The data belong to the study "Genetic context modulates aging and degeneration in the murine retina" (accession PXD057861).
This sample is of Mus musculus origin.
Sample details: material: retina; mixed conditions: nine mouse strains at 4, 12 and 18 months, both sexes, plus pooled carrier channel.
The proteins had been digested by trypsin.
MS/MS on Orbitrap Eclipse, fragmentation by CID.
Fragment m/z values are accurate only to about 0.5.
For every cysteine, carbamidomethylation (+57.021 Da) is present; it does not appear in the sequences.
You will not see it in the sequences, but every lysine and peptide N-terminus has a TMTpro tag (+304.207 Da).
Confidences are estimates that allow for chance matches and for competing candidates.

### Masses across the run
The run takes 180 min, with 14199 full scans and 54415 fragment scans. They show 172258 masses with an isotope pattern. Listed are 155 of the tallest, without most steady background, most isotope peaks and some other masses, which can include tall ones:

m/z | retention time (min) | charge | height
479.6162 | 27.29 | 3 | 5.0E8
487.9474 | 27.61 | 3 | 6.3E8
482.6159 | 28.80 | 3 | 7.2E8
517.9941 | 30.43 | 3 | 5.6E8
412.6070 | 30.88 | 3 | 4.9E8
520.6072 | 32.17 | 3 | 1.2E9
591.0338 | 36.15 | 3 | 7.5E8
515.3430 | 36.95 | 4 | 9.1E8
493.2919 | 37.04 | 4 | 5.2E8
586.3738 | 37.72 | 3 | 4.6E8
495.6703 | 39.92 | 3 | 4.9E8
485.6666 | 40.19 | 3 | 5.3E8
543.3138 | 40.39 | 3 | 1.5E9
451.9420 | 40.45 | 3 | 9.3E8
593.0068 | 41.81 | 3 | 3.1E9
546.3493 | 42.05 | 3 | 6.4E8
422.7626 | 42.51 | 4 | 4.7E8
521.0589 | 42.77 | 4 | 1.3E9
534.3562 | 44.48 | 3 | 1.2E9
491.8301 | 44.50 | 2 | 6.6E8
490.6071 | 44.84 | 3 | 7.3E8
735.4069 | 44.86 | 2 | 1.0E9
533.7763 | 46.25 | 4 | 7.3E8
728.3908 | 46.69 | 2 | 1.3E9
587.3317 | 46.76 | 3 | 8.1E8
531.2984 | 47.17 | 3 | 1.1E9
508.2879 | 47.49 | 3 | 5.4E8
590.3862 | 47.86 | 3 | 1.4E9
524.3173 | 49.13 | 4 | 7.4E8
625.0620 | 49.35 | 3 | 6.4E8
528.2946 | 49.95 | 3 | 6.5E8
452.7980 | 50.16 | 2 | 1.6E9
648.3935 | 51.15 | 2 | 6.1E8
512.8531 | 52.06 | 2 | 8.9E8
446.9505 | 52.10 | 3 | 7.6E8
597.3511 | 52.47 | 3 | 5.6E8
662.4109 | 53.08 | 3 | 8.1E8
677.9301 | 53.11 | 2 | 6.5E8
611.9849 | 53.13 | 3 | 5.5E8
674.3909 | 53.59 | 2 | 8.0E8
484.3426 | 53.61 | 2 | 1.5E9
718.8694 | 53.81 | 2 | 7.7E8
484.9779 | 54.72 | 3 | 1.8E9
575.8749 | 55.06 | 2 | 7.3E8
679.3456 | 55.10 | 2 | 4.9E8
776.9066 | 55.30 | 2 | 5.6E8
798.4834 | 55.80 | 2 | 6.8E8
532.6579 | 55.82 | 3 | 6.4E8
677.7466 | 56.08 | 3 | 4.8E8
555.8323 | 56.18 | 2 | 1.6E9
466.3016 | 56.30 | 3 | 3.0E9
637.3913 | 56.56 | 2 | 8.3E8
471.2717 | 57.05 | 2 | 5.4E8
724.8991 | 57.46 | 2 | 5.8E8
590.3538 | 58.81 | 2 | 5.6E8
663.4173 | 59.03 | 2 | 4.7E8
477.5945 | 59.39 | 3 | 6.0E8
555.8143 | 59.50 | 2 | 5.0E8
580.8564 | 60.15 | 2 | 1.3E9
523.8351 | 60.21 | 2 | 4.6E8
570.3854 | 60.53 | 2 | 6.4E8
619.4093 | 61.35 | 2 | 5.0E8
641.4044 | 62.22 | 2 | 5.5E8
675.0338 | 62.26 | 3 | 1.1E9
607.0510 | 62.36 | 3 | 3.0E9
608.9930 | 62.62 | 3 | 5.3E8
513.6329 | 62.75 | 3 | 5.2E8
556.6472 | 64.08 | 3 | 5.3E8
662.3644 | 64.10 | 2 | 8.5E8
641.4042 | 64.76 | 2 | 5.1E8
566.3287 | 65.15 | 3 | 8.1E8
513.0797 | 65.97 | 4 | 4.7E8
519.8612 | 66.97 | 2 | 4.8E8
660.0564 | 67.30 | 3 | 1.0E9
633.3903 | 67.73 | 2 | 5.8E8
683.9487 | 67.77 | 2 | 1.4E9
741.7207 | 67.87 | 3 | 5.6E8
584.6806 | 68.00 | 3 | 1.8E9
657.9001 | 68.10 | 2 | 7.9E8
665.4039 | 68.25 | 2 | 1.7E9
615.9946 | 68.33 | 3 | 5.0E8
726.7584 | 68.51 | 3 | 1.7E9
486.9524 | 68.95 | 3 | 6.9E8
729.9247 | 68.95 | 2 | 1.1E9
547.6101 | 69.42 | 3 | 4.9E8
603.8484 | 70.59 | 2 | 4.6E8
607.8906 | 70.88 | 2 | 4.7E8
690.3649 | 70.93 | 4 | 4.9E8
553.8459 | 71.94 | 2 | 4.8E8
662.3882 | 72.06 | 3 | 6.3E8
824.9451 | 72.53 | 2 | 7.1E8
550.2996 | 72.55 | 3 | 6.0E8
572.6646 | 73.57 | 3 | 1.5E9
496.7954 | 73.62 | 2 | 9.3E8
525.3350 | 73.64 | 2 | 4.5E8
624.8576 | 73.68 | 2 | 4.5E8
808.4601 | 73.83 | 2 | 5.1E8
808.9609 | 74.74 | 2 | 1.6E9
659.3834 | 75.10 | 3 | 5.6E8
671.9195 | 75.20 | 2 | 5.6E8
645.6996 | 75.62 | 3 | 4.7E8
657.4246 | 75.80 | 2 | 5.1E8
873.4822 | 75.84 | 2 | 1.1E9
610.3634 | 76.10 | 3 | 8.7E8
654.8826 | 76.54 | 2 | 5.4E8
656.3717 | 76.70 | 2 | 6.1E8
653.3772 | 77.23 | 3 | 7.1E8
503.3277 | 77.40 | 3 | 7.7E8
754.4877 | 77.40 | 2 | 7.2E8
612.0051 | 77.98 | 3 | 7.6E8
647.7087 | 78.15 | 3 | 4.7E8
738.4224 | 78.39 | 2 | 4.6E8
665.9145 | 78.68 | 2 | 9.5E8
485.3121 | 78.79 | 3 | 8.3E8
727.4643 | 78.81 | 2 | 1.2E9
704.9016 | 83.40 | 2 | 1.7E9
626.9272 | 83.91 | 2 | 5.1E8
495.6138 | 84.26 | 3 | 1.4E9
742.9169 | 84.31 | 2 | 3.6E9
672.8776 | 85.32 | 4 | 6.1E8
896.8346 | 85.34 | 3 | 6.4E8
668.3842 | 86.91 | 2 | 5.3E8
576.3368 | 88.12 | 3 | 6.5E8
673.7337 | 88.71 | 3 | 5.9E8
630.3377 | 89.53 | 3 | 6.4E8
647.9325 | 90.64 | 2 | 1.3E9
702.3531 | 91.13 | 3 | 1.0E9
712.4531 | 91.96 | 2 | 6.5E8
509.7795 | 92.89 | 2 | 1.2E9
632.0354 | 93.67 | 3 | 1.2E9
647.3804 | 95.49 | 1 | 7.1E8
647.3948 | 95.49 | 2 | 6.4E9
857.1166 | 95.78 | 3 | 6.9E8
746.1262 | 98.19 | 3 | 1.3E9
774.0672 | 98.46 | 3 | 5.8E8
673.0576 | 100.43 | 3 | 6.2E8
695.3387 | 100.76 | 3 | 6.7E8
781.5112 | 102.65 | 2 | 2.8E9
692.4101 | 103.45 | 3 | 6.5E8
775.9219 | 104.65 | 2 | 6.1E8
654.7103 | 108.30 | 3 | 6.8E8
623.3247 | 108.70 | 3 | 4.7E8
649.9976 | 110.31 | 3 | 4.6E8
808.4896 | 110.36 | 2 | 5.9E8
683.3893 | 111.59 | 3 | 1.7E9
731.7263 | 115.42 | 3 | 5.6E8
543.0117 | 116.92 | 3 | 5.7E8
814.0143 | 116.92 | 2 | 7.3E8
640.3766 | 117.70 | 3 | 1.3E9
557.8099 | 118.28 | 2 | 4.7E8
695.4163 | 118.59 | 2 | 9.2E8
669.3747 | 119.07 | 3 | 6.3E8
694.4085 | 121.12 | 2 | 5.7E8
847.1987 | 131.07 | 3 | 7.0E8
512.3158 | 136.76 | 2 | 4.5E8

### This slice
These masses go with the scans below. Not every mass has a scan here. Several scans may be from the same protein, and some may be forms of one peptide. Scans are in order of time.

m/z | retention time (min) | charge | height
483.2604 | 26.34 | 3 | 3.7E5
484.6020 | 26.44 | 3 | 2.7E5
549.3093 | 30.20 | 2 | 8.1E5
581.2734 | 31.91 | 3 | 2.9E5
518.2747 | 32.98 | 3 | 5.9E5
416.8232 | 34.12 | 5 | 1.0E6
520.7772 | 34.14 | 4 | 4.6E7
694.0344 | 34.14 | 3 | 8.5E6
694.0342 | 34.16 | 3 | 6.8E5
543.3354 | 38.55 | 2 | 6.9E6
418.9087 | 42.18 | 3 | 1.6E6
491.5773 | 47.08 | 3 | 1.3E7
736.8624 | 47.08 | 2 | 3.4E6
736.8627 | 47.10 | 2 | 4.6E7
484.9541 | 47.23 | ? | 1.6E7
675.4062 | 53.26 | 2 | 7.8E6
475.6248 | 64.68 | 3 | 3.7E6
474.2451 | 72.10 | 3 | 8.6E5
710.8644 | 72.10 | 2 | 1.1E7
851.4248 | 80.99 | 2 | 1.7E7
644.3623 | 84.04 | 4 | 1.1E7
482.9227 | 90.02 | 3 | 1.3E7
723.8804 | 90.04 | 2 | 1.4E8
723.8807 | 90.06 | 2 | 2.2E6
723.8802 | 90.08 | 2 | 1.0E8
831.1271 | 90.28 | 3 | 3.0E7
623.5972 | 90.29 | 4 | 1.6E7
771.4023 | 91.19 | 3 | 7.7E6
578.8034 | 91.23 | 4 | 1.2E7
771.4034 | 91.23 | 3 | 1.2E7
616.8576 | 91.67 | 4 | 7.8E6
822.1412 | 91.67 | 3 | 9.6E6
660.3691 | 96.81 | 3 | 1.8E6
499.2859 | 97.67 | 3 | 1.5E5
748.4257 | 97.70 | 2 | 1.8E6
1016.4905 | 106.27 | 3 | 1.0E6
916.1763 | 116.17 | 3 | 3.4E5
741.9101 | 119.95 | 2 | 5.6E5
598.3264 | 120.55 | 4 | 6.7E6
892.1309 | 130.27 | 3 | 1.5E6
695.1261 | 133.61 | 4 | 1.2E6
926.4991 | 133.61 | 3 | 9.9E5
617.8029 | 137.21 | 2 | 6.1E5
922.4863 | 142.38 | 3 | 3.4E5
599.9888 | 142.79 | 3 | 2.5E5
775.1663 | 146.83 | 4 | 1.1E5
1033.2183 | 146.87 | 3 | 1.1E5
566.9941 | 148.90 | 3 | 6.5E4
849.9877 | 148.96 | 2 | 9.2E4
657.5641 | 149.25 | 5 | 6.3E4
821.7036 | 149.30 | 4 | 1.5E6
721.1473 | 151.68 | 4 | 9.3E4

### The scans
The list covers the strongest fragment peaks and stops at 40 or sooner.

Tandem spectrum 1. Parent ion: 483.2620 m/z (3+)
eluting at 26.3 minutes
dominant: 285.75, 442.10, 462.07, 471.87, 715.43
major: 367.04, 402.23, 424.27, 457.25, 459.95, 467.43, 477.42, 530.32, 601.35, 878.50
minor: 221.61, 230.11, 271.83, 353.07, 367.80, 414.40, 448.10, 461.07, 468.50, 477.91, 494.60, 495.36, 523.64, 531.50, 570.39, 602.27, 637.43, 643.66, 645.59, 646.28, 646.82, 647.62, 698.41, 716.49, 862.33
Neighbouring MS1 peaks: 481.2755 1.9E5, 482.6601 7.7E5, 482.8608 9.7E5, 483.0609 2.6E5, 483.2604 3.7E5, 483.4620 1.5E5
Peptide: HQYNAQLNR (prob. 99%)
Source protein: Trichoplein keratin filament-binding protein (Tchp, Q3TVW5)
Assignments: 402.23 y3, 530.32 y4, 601.35 y5, 715.43 y6, 878.50 y7, 221.61 b1++, 570.39 b2, 285.75 b2++, 424.27 b4++, 459.95 b5++, 523.64 b6++, 637.43 b8++, 698.41 y6-NH3, 414.40 a1, 477.42 p-H2O+++, 531.50 y4 13C, 602.27 y5 13C, 716.49 y6 13C

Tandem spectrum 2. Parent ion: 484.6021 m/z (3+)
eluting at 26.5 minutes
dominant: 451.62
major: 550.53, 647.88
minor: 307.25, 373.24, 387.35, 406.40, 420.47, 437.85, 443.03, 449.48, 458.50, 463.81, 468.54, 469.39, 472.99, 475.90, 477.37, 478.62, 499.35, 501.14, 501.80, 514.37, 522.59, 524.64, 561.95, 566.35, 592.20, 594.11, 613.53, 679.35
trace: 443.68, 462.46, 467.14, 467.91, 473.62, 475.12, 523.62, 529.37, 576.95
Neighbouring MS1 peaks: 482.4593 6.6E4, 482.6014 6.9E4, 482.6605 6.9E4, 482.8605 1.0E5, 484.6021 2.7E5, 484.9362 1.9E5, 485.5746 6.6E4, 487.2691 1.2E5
Peptide: GHNCEVK (prob. 95%)
Source protein: Heterogeneous nuclear ribonucleoprotein A3 (Hnrnpa3, Q8BG05)
Assignments: 550.53 y2, 679.35 y3, 420.47 y4++, 477.37 y5++, 499.35 b2, 613.53 b3, 307.25 b3++, 387.35 b4++, 443.03 b5-H2O++, 451.62 y1 or b5++

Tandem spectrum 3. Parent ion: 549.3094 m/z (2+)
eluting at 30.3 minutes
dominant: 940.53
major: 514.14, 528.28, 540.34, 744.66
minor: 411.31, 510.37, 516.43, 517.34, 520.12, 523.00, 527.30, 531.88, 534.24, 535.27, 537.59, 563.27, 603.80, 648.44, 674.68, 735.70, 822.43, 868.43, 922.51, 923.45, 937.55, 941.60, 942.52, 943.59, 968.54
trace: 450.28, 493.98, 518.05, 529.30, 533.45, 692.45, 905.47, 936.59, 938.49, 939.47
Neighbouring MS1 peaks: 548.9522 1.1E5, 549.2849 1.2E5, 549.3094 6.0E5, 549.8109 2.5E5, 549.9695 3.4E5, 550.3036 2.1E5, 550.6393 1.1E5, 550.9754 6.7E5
Peptide: TEISSTR (prob. 99%)
Source protein: Sarcolemmal membrane-associated protein (Slmap, Q3URD3)
Assignments: 450.28 y4, 563.27 y5, 692.45 y6, 535.27 b2, 648.44 b3, 822.43 b5, 923.45 b6, 905.47 b6-H2O, 540.34 p-H2O++

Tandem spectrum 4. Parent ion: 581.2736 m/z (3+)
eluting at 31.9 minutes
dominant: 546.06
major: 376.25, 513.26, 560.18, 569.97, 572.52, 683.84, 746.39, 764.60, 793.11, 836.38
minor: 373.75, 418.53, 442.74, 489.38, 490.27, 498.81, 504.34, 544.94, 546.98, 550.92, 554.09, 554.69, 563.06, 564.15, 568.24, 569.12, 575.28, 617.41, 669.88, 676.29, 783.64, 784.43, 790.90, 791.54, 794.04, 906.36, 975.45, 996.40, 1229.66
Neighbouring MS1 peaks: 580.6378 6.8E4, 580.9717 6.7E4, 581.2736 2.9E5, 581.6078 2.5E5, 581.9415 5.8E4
Peptide: LAQECCYHSNR (prob. 99%)
Source protein: Integrator complex subunit 7 (Ints7, Q7TQK1)
Assignments: 376.25 y3, 513.26 y4, 676.29 y5, 836.38 y6, 996.40 y7, 498.81 y7++, 563.06 y8++, 489.38 b2, 617.41 b3, 746.39 b4, 373.75 b4++, 906.36 b5, 1229.66 b7, 683.84 b8++, 784.43 b10++, 418.53 y9+++ or y6++, 575.28 p-H2O+++, 490.27 b2 13C

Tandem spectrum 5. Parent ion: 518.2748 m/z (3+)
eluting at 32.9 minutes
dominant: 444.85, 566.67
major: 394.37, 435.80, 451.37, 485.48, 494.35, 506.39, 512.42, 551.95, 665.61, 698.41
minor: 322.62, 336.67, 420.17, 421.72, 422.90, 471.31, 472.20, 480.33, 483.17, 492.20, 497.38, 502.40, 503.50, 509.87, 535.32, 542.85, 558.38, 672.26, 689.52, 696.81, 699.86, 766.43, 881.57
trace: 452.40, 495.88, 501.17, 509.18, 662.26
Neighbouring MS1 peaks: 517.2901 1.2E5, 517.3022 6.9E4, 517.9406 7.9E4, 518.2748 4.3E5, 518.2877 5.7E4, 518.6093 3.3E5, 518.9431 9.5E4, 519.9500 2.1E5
Peptide: DDHDTVDK (prob. 99%)
Source protein: Heterogeneous nuclear ribonucleoprotein A3 (Hnrnpa3, Q8BG05)
Assignments: 451.37 y1, 665.61 y3, 766.43 y4, 881.57 y5, 509.87 y6++, 420.17 b1, 535.32 b2, 672.26 b3, 336.67 b3++, 394.37 b4++, 444.85 b5++, 494.35 b6++, 551.95 b7++, 558.38 y7-H2O++, 435.80 b5-H2O++, 485.48 b6-H2O++, 542.85 b7-H2O++, 512.42 p-H2O+++, 452.40 y1 13C

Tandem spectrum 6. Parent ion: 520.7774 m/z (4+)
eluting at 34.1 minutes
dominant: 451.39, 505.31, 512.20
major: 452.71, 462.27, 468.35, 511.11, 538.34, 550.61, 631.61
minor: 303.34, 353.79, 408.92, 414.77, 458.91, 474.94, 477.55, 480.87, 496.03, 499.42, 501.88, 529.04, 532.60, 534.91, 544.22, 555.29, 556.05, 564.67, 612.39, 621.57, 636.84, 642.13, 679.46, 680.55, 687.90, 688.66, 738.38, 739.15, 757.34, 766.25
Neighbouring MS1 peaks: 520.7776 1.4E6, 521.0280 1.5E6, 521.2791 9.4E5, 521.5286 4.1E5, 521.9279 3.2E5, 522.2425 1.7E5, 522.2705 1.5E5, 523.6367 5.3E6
Relative to scan 2, this peptide measures about 628.30 Da heavier. Recurring here: that scan's y2, y3 and y5++. Shifted by that mass, divided by the ion's charge: scan 2's b3++ to 621.57 (b8++ here).
Peptide: YHTINGHNCEVK (prob. 99%)
Source protein: Heterogeneous nuclear ribonucleoprotein A3 (Hnrnpa3, Q8BG05)
Assignments: 451.39 y1, 550.61 y2, 679.46 y3, 477.55 y5++, 631.61 y8++, 687.90 y9++, 738.38 y10++, 468.35 b1, 303.34 b2++, 353.79 b3++, 496.03 b6++, 564.67 b7++, 621.57 b8++, 766.25 b10++, 511.11 b10+++, 544.22 b11+++, 612.39 b8-H2O++, 680.55 y3 13C

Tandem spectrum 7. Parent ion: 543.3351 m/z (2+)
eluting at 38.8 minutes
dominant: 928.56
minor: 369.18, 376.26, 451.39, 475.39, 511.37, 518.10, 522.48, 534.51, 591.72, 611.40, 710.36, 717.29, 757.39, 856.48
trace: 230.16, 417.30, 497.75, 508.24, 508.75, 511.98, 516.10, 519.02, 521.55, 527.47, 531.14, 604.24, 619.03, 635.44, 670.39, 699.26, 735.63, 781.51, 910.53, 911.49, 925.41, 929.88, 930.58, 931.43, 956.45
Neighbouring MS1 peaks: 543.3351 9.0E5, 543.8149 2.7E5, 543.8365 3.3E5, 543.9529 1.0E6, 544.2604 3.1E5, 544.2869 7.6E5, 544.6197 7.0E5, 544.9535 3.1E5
Peptide: ALDLPPR (prob. 15%) / ALPLPDR (prob. 15%)
Source protein: WW domain-binding protein 11 (Wbp11, Q923D5), if the peptide is right
Assignments, assuming the first: 369.18 y3, 710.36 y6, 376.26 b1, 604.24 b3, 717.29 b4, 699.26 b4-H2O, 534.51 p-H2O++

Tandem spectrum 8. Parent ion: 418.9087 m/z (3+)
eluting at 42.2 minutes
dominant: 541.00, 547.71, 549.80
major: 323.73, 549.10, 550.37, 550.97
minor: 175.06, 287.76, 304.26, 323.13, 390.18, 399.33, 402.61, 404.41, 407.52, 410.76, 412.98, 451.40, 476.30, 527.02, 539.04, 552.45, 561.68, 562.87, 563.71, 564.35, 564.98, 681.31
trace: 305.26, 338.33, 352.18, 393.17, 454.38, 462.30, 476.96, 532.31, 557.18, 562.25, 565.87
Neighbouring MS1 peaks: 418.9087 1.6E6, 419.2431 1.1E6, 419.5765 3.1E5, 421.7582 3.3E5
Peptide: LRETFER (prob. 98%)
Source protein: WW domain-binding protein 11 (Wbp11, Q923D5)
Assignments: 175.06 y1, 304.26 y2, 451.40 y3, 552.45 y4, 681.31 y5, 287.76 b2++, 476.30 b5++, 541.00 b6++, 412.98 p-H2O+++

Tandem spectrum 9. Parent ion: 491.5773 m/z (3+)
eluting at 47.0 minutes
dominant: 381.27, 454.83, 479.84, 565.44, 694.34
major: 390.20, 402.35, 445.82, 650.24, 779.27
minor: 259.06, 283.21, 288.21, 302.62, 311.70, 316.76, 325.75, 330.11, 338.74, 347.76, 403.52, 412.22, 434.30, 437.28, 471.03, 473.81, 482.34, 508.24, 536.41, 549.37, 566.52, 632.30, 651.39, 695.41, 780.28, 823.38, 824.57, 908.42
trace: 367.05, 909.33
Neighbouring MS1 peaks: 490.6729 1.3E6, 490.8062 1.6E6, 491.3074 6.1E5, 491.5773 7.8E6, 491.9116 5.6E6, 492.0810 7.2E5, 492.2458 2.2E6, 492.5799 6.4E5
Peptide: EDTEEYNLR (prob. 99%)
Source protein: Heterogeneous nuclear ribonucleoprotein A3 (Hnrnpa3, Q8BG05)
Assignments: 288.21 y2, 402.35 y3, 565.44 y4, 283.21 y4++, 694.34 y5, 347.76 y5++, 823.38 y6, 412.22 y6++, 434.30 b1, 549.37 b2, 325.75 b3++, 779.27 b4, 390.20 b4++, 908.42 b5, 454.83 b5++, 536.41 b6++, 338.74 y5-H2O++, 632.30 b3-H2O, 381.27 b4-H2O++, 445.82 b5-H2O++, 650.24 b3 or b8++, 566.52 y4 13C, 695.41 y5 13C, 780.28 b4 13C, 824.57 y6 13C, 909.33 b5 13C

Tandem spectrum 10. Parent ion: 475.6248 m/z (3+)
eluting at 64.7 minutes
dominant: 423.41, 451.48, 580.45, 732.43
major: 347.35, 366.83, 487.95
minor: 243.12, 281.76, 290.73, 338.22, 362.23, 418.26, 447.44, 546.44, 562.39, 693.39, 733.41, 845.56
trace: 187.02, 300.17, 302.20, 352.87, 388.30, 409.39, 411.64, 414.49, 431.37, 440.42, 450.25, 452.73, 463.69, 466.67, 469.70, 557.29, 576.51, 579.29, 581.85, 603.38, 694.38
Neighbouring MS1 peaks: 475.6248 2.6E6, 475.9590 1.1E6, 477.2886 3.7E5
Peptide: LQGELEK (prob. 70%) / INAEIEK (prob. 25%)
Source protein: Sarcolemmal membrane-associated protein (Slmap, Q3URD3) (or a close relative), if the peptide is right
Assignments, assuming the first: 451.48 y1, 580.45 y2, 290.73 y2++, 693.39 y3, 347.35 y3++, 440.42 y5++, 418.26 b1, 546.44 b2, 603.38 b3, 732.43 b4, 366.83 b4++, 845.56 b5, 423.41 b5++, 487.95 b6++, 562.39 y2-H2O, 694.38 y3 13C, 733.41 b4 13C

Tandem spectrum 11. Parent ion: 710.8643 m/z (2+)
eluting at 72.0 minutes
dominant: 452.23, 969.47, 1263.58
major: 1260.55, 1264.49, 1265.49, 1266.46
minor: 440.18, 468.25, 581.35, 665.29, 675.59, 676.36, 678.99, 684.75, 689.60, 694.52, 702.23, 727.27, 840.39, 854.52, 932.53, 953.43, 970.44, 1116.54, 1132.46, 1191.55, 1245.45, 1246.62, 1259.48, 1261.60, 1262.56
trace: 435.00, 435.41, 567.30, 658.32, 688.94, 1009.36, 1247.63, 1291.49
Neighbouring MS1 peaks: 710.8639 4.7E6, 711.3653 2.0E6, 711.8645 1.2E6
Peptide: YLLCDYNR (prob. 99%)
Source protein: F-actin-capping protein subunit beta (Capzb, P47757)
Assignments: 452.23 y3, 567.30 y4, 727.27 y5, 840.39 y6, 953.43 y7, 468.25 b1, 581.35 b2, 694.52 b3, 854.52 b4, 969.47 b5, 1132.46 b6, 1246.62 b7, 440.18 a1, 970.44 b5 13C, 1247.63 b7 13C

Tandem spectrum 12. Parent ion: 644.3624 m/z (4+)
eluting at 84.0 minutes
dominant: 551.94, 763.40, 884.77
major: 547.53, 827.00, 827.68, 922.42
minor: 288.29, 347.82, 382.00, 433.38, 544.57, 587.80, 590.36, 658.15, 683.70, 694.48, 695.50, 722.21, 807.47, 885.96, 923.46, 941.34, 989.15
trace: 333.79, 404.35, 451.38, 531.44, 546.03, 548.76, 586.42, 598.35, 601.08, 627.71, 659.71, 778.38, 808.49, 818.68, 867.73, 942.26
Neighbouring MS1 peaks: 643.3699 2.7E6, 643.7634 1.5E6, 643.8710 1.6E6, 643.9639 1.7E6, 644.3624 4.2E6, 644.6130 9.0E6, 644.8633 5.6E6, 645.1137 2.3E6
Peptide: QNFIDPLQNLHDKDLR (prob. 99%)
Source protein: Endophilin-A1 (Sh3gl2, Q62420)
Assignments: 288.29 y2, 544.57 y6++, 601.08 y7++, 658.15 y8++, 722.21 y9++, 827.00 y11++, 551.94 y11+++, 884.77 y12++, 590.36 y12+++, 941.34 y13++, 433.38 b1, 547.53 b2, 694.48 b3, 347.82 b3++, 807.47 b4, 922.42 b5, 763.40 b14+++, 695.50 b3 13C, 808.49 b4 13C, 923.46 b5 13C

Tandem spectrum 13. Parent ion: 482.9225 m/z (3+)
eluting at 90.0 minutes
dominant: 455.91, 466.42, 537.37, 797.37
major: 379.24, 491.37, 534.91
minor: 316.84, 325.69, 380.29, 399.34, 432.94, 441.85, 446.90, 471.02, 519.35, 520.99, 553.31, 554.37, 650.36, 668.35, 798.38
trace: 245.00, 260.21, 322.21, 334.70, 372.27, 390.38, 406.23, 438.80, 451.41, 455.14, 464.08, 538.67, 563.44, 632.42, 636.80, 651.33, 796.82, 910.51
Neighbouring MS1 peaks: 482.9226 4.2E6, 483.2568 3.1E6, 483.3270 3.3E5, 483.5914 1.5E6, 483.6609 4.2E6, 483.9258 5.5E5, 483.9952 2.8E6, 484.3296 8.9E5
Peptide: TFDEIASGFR (prob. 99%)
Source protein: Solute carrier family 2, facilitated glucose transporter member 1 (Slc2a1, P17809)
Assignments: 322.21 y2, 379.24 y3, 466.42 y4, 537.37 y5, 325.69 y6++, 390.38 y7++, 406.23 b1, 553.31 b2, 668.35 b3, 797.37 b4, 399.34 b4++, 910.51 b5, 455.91 b5++, 491.37 b6++, 534.91 b7++, 563.44 b8++, 636.80 b9++, 519.35 y5-H2O, 446.90 b5-H2O++, 554.37 b8-H2O++, 380.29 y3 13C, 798.38 b4 13C

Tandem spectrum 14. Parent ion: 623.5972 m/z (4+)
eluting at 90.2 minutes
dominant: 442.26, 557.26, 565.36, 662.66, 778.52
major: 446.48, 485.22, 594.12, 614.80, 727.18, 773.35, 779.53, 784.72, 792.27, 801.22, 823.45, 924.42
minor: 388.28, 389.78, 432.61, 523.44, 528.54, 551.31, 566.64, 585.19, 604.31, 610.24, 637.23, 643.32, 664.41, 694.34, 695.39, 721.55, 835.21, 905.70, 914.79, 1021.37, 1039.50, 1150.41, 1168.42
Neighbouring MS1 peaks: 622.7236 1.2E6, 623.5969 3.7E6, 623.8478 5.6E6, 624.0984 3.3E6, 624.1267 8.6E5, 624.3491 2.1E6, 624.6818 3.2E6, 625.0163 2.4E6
Compared with scan 9, this peptide measures about 1018.65 Da heavier. Recurring here: scan 9's y5 and y6. Shifted by that mass, divided by the ion's charge: that scan's b3++ to 835.21 (b10++ here).
Peptide: IFVGGIKEDTEEYNLR (prob. 99%)
Source protein: Heterogeneous nuclear ribonucleoprotein A3 (Hnrnpa3, Q8BG05)
Assignments: 694.34 y5, 823.45 y6, 924.42 y7, 1039.50 y8, 1168.42 y9, 801.22 y10++, 914.79 y13++, 610.24 y13+++, 643.32 y14+++, 664.41 b3, 721.55 b4, 778.52 b5, 389.78 b5++, 446.48 b6++, 662.66 b7++, 727.18 b8++, 784.72 b9++, 835.21 b10++, 905.70 y13-H2O++, 565.36 b2 or y4, 585.19 y9++ or y12-H2O+++, 779.53 b5 13C

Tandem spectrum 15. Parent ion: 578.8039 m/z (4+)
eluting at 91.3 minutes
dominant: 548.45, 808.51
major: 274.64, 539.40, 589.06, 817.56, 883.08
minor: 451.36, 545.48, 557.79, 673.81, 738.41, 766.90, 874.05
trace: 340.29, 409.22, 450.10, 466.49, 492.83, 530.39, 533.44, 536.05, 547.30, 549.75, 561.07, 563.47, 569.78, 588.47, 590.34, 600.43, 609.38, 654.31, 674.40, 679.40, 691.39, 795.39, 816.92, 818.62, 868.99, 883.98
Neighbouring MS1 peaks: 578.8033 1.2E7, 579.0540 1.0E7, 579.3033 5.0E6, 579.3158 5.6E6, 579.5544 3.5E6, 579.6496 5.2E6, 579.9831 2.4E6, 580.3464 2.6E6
Peptide: LMHMADTIEEGTMPK (prob. 99%)
Source protein: Guanine nucleotide-binding protein G(t) subunit alpha-1 (Gnat1, P20612)
Assignments: 451.36 y1, 548.45 y2, 274.64 y2++, 340.29 y3++, 589.06 y13+++, 609.38 b8++, 673.81 b9++, 738.41 b10++, 766.90 b11++, 539.40 y7-H2O++, 600.43 b8-H2O++, 808.51 b12-H2O++, 817.56 b4 or b12++

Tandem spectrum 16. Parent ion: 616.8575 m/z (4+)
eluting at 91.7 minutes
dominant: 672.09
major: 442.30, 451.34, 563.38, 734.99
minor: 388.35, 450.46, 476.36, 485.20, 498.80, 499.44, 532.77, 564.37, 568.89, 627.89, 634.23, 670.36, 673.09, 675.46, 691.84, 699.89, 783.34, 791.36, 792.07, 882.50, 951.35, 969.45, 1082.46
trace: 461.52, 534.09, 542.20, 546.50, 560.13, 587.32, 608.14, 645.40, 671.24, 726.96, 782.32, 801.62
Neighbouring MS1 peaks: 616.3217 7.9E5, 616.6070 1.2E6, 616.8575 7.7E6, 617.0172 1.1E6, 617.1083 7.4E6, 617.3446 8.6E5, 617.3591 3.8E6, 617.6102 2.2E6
Peptide: DTDFVSLQEELKK (prob. 99%)
Source protein: Sarcolemmal membrane-associated protein (Slmap, Q3URD3)
Assignments: 451.34 y1, 442.30 y2++, 498.80 y3++, 563.38 y4++, 627.89 y5++, 691.84 y6++, 783.34 b4, 882.50 b5, 969.45 b6, 485.20 b6++, 1082.46 b7, 670.36 b9++, 734.99 b10++, 791.36 b11++, 476.36 b6-H2O++, 532.77 b7-H2O++

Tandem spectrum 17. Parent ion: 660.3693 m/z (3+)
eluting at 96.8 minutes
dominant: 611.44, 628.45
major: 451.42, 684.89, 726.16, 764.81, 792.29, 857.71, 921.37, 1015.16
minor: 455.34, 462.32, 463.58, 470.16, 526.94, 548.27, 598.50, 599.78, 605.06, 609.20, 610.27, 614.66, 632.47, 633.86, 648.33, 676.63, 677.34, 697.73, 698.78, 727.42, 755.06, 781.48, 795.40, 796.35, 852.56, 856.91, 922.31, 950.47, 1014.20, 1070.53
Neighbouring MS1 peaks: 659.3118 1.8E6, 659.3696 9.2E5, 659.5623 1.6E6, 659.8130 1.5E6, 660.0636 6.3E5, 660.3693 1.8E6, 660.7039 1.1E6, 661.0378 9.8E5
Peptide: TLIGYSMQGLCK (prob. 99%)
Source protein: Solute carrier family 25 member 3 (Slc25a3, Q8VEM8)
Assignments: 451.42 y1, 611.44 y2, 781.48 y4, 455.34 y5++, 632.47 b3, 852.56 b5, 470.16 b6++, 1070.53 b7, 599.78 b8++, 628.45 b9++, 684.89 b10++, 526.94 b7-H2O++

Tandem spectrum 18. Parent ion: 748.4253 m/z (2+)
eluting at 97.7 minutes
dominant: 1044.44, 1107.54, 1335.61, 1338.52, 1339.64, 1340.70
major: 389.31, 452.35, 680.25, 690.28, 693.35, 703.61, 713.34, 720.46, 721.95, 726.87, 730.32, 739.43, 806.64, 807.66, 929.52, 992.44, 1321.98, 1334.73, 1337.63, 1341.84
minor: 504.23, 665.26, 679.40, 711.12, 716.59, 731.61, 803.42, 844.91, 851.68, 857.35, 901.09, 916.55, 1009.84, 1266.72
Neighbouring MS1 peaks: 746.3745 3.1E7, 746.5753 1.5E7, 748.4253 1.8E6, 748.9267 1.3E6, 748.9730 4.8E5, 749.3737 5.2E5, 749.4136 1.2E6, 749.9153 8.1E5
Peptide: FQLLGEDTLR (prob. 99%)
Source protein: Retinitis pigmentosa 1-like 1 protein (Rp1l1, Q8CGM2)
Assignments: 389.31 y3, 504.23 y4, 690.28 y6, 803.42 y7, 916.55 y8, 1044.44 y9, 452.35 b1, 693.35 b3, 806.64 b4, 992.44 b6, 1107.54 b7, 665.26 a3, 739.43 p-H2O++, 807.66 b4 13C

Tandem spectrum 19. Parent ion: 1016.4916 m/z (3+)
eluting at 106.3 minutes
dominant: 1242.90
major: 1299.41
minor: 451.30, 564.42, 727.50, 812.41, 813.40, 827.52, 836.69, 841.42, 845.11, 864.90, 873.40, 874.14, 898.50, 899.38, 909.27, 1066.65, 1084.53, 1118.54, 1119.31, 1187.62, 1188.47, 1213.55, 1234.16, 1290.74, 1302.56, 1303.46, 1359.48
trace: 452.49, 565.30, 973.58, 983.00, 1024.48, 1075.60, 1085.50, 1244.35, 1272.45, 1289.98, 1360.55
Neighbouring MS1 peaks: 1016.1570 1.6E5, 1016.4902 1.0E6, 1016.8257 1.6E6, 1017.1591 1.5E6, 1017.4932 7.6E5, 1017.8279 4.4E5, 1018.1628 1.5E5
Peptide: SICFPDYDGPNTYEDAGNYIK (prob. 99%)
Source protein: Guanine nucleotide-binding protein G(t) subunit alpha-1 (Gnat1, P20612)
Assignments: 451.30 y1, 564.42 y2, 727.50 y3, 841.42 y4, 898.50 y5, 1084.53 y7, 1213.55 y8, 845.11 y12++, 873.40 y13++, 1118.54 y17++, 812.41 b4, 1024.48 b6, 1187.62 b7, 1302.56 b8, 1359.48 b9, 1075.60 b16++, 1242.90 b19++, 1299.41 b20++, 827.52 b12-H2O++, 973.58 b14-H2O++, 836.69 b12++ or y12-NH3++, 452.49 y1 13C, 565.30 y2 13C, 813.40 b4 13C, 899.38 y5 13C, 1085.50 y7 13C, 1188.47 b7 13C, 1303.46 b8 13C, 1360.55 b9 13C

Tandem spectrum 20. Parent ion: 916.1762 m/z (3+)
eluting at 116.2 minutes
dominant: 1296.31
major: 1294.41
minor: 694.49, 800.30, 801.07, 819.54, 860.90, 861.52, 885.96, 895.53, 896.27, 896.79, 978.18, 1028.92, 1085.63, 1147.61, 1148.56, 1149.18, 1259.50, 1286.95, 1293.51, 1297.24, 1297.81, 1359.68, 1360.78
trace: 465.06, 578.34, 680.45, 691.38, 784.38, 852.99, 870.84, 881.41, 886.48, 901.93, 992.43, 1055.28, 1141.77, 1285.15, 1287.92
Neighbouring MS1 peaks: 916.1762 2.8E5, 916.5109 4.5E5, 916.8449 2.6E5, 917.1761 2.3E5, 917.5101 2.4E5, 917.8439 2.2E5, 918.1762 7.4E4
Peptide: CLLTYKPDVYTYLGIYR (prob. 99%)
Source protein: UPF0696 protein C11orf68 homolog (Bles03, Q8VD62)
Assignments: 784.38 y6, 1147.61 y9, 1359.68 y11, 896.79 y12++, 978.18 y13++, 1028.92 y14++, 1141.77 y16++, 465.06 b1, 578.34 b2, 691.38 b3, 694.49 b6++, 800.30 b8++, 1148.56 b14++, 1286.95 b16++

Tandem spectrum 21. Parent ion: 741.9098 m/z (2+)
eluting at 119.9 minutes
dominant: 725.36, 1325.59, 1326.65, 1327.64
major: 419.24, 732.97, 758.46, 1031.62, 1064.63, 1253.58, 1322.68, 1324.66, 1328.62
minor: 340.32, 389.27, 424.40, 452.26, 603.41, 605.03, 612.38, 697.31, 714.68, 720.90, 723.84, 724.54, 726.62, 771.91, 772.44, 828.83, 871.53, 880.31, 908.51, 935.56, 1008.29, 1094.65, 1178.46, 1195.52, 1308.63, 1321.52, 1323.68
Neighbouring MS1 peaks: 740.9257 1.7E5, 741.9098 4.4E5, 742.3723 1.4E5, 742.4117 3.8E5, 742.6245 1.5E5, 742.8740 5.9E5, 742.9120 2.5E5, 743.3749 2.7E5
Peptide: FCIPLEMLR (prob. 99%)
Source protein: Phosphatidylinositol 4-kinase alpha (Pi4ka, E9Q3L2)
Assignments: 419.24 y3, 758.46 y6, 871.53 y7, 1031.62 y8, 452.26 b1, 612.38 b2, 725.36 b3, 935.56 b5, 1064.63 b6, 1195.52 b7, 1308.63 b8, 424.40 a1, 697.31 a3, 732.97 p-H2O++

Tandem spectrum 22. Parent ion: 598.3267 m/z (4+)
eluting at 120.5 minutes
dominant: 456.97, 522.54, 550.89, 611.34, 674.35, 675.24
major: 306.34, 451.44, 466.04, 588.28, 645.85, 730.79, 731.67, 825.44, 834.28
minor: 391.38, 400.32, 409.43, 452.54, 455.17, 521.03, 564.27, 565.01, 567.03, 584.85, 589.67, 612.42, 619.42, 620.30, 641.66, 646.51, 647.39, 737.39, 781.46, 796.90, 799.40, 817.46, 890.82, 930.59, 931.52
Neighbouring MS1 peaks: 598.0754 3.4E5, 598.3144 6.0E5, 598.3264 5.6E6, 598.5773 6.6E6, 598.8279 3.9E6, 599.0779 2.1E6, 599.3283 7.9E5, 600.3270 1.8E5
Relative to scan 17, the neutral mass is about 411.19 Da heavier. Recurring here: that scan's y1, y2 and y4. Moved by the same mass, divided by the ion's charge: scan 17's b9++ to 834.28 (b13++ here), b10++ to 890.82 (b14++ here).
Peptide: GWAPTLIGYSMQGLCK (prob. 99%)
Source protein: Solute carrier family 25 member 3 (Slc25a3, Q8VEM8)
Assignments: 451.44 y1, 611.34 y2, 306.34 y2++, 781.46 y4, 391.38 y4++, 521.03 y6++, 564.27 y7++, 645.85 y8++, 674.35 y9++, 730.79 y10++, 619.42 b3, 817.46 b5, 930.59 b6, 550.89 b8++, 834.28 b13++, 890.82 b14++, 799.40 b5-H2O, 452.54 y1 13C, 612.42 y2 13C, 620.30 b3 13C, 931.52 b6 13C

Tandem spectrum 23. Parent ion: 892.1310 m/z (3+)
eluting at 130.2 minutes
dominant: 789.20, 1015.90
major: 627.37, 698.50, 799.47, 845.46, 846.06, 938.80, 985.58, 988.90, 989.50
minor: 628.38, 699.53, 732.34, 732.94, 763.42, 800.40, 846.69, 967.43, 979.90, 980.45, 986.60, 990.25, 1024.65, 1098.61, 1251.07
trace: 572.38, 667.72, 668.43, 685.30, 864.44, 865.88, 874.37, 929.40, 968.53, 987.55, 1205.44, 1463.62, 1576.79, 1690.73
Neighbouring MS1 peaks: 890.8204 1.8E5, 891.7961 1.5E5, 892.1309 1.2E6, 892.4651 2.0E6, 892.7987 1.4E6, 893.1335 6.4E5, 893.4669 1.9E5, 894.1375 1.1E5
Peptide: LSEEEPSEEELLWTAPELLR (prob. 90%)
Source protein: Retinal guanylyl cyclase 2 (Gucy2f, Q5SDA5)
Assignments: 627.37 y5, 698.50 y6, 799.47 y7, 985.58 y8, 1098.61 y9, 763.42 b4, 989.50 b6, 1205.44 b8, 1463.62 b10, 732.34 b10++, 1576.79 b11, 789.20 b11++, 845.46 b12++, 938.80 b13++, 988.90 b14++, 1024.65 b15++, 874.37 b5-H2O, 929.40 b13-H2O++, 979.90 b14-H2O++, 864.44 a5, 628.38 y5 13C, 699.53 y6 13C, 800.40 y7 13C, 986.60 y8 13C

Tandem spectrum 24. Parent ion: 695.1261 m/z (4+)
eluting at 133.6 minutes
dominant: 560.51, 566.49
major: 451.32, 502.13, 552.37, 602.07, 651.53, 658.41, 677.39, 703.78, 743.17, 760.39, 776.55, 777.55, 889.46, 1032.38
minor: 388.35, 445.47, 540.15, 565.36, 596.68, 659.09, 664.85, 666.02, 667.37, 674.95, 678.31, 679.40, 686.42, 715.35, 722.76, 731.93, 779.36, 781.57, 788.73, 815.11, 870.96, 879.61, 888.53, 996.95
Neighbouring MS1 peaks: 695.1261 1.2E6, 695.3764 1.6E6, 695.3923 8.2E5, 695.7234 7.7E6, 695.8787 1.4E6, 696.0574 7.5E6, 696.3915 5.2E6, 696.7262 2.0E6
Peptide: ITEQLIEAINNGDFEAYTK (prob. 99%)
Source protein: Calcium/calmodulin-dependent protein kinase type II subunit gamma (Camk2g, Q923T9)
Assignments: 451.32 y1, 552.37 y2, 715.35 y3, 674.95 y9++, 731.93 y10++, 788.73 y11++, 888.53 y13++, 776.55 b4, 889.46 b5, 658.41 b9++, 996.95 b15++, 1032.38 b16++, 815.11 y12-H2O++, 879.61 y13-H2O++

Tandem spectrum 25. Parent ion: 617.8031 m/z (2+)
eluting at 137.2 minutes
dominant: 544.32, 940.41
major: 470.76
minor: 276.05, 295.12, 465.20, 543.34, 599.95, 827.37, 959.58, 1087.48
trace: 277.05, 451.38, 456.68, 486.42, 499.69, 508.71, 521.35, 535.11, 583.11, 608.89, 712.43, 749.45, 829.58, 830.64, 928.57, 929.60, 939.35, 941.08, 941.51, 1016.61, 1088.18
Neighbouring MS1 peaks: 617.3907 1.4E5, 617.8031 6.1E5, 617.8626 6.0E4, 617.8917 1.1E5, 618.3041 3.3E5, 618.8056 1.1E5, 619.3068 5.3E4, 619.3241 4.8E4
Peptide: MFEDLFE (prob. 99%)
Source protein: General transcription factor IIE subunit 1 (Gtf2e1, Q9D0D5)
Assignments: 295.12 y2, 712.43 b3, 827.37 b4, 940.41 b5, 1087.48 b6

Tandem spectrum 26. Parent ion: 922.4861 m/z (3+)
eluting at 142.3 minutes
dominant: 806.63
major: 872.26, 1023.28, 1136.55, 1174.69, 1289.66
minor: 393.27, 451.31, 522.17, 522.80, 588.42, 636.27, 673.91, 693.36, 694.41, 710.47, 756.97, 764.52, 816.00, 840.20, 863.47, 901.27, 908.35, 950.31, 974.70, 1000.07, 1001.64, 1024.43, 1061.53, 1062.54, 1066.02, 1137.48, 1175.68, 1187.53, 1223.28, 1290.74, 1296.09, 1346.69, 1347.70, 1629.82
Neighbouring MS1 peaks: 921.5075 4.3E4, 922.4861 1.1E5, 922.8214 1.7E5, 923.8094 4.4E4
Peptide: VDSLQTLLDGPSVLVCAGNEAFR (prob. 99%)
Source protein: Retinitis pigmentosa 1-like 1 protein (Rp1l1, Q8CGM2)
Assignments: 393.27 y3, 522.17 y4, 636.27 y5, 693.36 y6, 1023.28 y9, 1136.55 y10, 710.47 y13++, 1061.53 b7, 1174.69 b8, 1289.66 b9, 1346.69 b10, 673.91 b10++, 1629.82 b13, 872.26 b14++, 1001.64 b16++, 1066.02 b18++, 1187.53 b20++, 1296.09 b22++, 756.97 b12-H2O++, 806.63 b13-H2O++, 694.41 y6 13C, 1024.43 y9 13C, 1137.48 y10 13C, 1175.68 b8 13C, 1290.74 b9 13C, 1347.70 b10 13C

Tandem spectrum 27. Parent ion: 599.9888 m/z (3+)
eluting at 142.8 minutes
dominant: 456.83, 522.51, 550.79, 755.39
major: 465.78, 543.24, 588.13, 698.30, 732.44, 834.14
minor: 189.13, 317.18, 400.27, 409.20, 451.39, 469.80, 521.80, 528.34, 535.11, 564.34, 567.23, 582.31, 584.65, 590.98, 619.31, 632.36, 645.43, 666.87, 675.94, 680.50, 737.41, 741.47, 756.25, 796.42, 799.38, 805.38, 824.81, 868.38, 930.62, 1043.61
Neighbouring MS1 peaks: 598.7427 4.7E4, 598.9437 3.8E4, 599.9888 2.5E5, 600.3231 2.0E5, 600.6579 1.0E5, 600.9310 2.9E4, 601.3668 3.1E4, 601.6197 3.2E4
Against scan 22, this peptide measures about 592.33 Da lighter. Recurring here: that scan's b3, b6, b8++ and b13++. Moved by the same mass: that scan's y4 to 189.13 (y2 here).
Peptide: GWAPTLIGYSMQGL (prob. 99%)
Source protein: Solute carrier family 25 member 3 (Slc25a3, Q8VEM8)
Assignments: 189.13 y2, 317.18 y3, 535.11 y5, 698.30 y6, 755.39 y7, 868.38 y8, 619.31 b3, 409.20 b5++, 930.62 b6, 465.78 b6++, 1043.61 b7, 522.51 b7++, 550.79 b8++, 632.36 b9++, 675.94 b10++, 741.47 b11++, 805.38 b12++, 834.14 b13++, 799.38 b5-H2O, 666.87 b10-H2O++, 732.44 b11-H2O++, 796.42 b12-H2O++, 756.25 y7 13C

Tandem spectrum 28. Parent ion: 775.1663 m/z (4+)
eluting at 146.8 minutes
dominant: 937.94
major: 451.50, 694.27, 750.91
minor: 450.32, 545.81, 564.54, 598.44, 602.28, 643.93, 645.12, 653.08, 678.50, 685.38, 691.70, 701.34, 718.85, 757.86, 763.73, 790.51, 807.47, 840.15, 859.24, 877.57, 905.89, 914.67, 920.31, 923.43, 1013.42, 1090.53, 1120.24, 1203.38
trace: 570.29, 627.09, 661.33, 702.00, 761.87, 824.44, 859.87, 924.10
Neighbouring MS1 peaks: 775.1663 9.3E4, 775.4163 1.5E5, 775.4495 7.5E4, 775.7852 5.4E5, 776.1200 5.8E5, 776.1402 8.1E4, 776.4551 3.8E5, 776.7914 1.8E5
Peptide: IYSENLDLEDSLLQSLTSSSFK (prob. 90%)
Source protein: Microtubule-associated protein 9 (Map9, Q3TRR0)
Assignments: 451.50 y1, 598.44 y2, 685.38 y3, 757.86 y11++, 859.24 y13++, 923.43 y14++, 691.70 b9++, 905.89 b13++, 1120.24 b17++, 914.67 y14-H2O++, 840.15 b12-H2O++

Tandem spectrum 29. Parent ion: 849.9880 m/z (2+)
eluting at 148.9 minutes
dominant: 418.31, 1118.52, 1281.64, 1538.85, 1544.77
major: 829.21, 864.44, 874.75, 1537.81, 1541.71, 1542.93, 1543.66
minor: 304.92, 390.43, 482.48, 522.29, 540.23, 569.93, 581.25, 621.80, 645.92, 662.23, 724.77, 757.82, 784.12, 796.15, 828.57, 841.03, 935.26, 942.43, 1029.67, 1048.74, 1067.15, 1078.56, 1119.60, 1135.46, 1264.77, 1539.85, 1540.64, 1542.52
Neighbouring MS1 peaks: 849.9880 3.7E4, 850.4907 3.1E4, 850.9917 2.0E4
Peptide: IYPTIWWLFR (prob. 90%)
Source protein: Glucose-6-phosphate 1-dehydrogenase X (G6pdx, Q00612) (or a close relative)
Assignments: 1118.52 y8, 1281.64 y9, 418.31 b1, 581.25 b2, 1078.56 b6, 1264.77 b7, 390.43 a1, 864.44 a5, 841.03 p-H2O++, 1119.60 y8 13C

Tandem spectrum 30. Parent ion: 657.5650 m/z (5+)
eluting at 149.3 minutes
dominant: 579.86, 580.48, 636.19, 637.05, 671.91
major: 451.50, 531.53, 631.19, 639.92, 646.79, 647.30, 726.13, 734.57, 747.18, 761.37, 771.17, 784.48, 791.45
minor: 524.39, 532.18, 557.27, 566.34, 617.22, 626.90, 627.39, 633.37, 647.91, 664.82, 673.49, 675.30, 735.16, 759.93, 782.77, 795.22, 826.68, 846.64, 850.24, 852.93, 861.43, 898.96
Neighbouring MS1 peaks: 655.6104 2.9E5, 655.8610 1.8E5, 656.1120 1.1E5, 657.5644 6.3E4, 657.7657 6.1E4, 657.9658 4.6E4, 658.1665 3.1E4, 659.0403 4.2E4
Peptide: SLQDIIAILGMDELSEEDKLTVSR (prob. 90%)
Source protein: ATP synthase F(1) complex catalytic subunit beta, mitochondrial (Atp5f1b, P56480)
Assignments: 734.57 y10++, 671.91 y15+++, 747.18 y17+++, 771.17 y18+++, 633.37 b3, 861.43 b5

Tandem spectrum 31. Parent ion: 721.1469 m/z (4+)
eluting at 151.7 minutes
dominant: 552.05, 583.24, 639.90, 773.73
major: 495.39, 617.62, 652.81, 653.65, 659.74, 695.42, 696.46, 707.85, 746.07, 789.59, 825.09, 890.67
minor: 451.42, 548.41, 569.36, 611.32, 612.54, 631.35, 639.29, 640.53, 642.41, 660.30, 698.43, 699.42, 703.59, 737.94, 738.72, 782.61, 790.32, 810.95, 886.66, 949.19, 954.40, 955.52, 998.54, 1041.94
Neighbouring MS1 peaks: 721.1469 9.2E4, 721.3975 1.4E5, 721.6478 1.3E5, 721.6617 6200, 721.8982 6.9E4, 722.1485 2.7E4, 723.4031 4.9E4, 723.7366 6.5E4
Peptide: LVSSVQAIMASTAGYIVSTSCK (prob. 99%)
Source protein: Ceramide synthase (Tlcd3b, Q7TNV1)
Assignments: 451.42 y1, 611.32 y2, 698.43 y3, 886.66 y5, 631.35 y8++, 746.07 y11++, 789.59 y12++, 825.09 y13++, 890.67 y14++, 552.05 b8++, 617.62 b9++, 696.46 b11++, 782.61 b13++, 810.95 b14++, 949.19 b16++, 998.54 b17++, 773.73 b13-H2O++

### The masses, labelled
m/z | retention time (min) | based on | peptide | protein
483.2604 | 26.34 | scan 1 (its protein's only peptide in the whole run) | HQYNAQLNR | Tchp (rests on one peptide)
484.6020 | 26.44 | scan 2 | GHNCEVK | Hnrnpa3
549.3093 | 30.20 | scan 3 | TEISSTR | Slmap
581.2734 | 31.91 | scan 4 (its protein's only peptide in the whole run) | LAQECCYHSNR | Ints7 (rests on one peptide)
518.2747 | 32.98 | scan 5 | DDHDTVDK | Hnrnpa3
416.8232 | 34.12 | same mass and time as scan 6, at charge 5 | YHTINGHNCEVK | Hnrnpa3
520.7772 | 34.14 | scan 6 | YHTINGHNCEVK | Hnrnpa3
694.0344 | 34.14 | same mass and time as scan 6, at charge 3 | YHTINGHNCEVK | Hnrnpa3
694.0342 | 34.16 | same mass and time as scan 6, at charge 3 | YHTINGHNCEVK | Hnrnpa3
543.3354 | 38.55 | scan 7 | ALDLPPR (only a guess) | Wbp11, if the peptide is right
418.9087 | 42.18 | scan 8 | LRETFER | Wbp11
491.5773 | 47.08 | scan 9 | EDTEEYNLR | Hnrnpa3
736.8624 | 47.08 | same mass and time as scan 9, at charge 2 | EDTEEYNLR | Hnrnpa3
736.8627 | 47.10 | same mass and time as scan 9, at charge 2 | EDTEEYNLR | Hnrnpa3
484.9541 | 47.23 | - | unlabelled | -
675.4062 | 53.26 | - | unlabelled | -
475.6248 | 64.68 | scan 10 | LQGELEK (uncertain) | Slmap (or a close relative), if the peptide is right
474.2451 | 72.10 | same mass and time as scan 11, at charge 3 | YLLCDYNR | Capzb
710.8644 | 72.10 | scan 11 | YLLCDYNR | Capzb
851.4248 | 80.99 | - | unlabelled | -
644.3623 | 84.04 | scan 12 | QNFIDPLQNLHDKDLR | Sh3gl2
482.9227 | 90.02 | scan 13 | TFDEIASGFR | Slc2a1
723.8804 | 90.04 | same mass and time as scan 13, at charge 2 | TFDEIASGFR | Slc2a1
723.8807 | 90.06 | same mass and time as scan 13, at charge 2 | TFDEIASGFR | Slc2a1
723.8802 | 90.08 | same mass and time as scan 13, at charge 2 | TFDEIASGFR | Slc2a1
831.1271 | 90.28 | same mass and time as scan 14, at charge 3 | IFVGGIKEDTEEYNLR | Hnrnpa3
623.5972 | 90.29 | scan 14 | IFVGGIKEDTEEYNLR | Hnrnpa3
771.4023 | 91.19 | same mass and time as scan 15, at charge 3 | LMHMADTIEEGTMPK | Gnat1
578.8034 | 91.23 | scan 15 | LMHMADTIEEGTMPK | Gnat1
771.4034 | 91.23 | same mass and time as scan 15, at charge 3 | LMHMADTIEEGTMPK | Gnat1
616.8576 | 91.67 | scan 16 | DTDFVSLQEELKK | Slmap
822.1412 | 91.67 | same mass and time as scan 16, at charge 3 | DTDFVSLQEELKK | Slmap
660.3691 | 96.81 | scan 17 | TLIGYSMQGLCK | Slc25a3
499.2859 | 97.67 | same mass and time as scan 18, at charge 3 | FQLLGEDTLR | Rp1l1
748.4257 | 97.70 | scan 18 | FQLLGEDTLR | Rp1l1
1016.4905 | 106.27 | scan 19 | SICFPDYDGPNTYEDAGNYIK | Gnat1
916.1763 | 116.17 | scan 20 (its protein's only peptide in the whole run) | CLLTYKPDVYTYLGIYR | Bles03 (rests on one peptide)
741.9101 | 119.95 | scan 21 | FCIPLEMLR | Pi4ka
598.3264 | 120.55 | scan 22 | GWAPTLIGYSMQGLCK | Slc25a3
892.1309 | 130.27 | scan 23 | LSEEEPSEEELLWTAPELLR | Gucy2f
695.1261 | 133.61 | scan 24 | ITEQLIEAINNGDFEAYTK | Camk2g
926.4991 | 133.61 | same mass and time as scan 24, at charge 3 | ITEQLIEAINNGDFEAYTK | Camk2g
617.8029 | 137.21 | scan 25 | MFEDLFE | Gtf2e1
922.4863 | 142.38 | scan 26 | VDSLQTLLDGPSVLVCAGNEAFR | Rp1l1
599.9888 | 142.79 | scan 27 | GWAPTLIGYSMQGL | Slc25a3
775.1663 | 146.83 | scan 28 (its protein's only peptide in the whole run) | IYSENLDLEDSLLQSLTSSSFK | Map9 (rests on one peptide)
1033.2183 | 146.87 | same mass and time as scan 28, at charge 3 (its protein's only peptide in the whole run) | IYSENLDLEDSLLQSLTSSSFK | Map9 (rests on one peptide)
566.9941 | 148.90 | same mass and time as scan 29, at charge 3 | IYPTIWWLFR | G6pdx (or a close relative)
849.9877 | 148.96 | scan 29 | IYPTIWWLFR | G6pdx (or a close relative)
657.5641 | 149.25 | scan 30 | SLQDIIAILGMDELSEEDKLTVSR | Atp5f1b
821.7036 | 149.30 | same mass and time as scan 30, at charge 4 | SLQDIIAILGMDELSEEDKLTVSR | Atp5f1b
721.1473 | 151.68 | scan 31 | LVSSVQAIMASTAGYIVSTSCK | Tlcd3b

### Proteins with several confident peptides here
- Scans 2, 5, 6, 9 and 14: 5 peptides of Heterogeneous nuclear ribonucleoprotein A3 (Hnrnpa3, Q8BG05). These scans cover residues 128-143, 175-182 and 188-199 of its 379 residues.
- Scans 3 and 16: 2 peptides of Sarcolemmal membrane-associated protein (Slmap, Q3URD3). These scans cover residues 585-591 and 616-628 of its 845 residues. Scan 10 may belong here too.
- Scans 15 and 19: 2 peptides of Guanine nucleotide-binding protein G(t) subunit alpha-1 (Gnat1, P20612). These scans cover residues 103-117 and 280-300 of its 350 residues.
- Scans 17, 22 and 27: 3 peptides of Solute carrier family 25 member 3 (Slc25a3, Q8VEM8). These scans cover residues 117-132 of its 357 residues.
- Scans 18 and 26: 2 peptides of Retinitis pigmentosa 1-like 1 protein (Rp1l1, Q8CGM2). These scans cover residues 212-234 and 348-357 of its 1859 residues.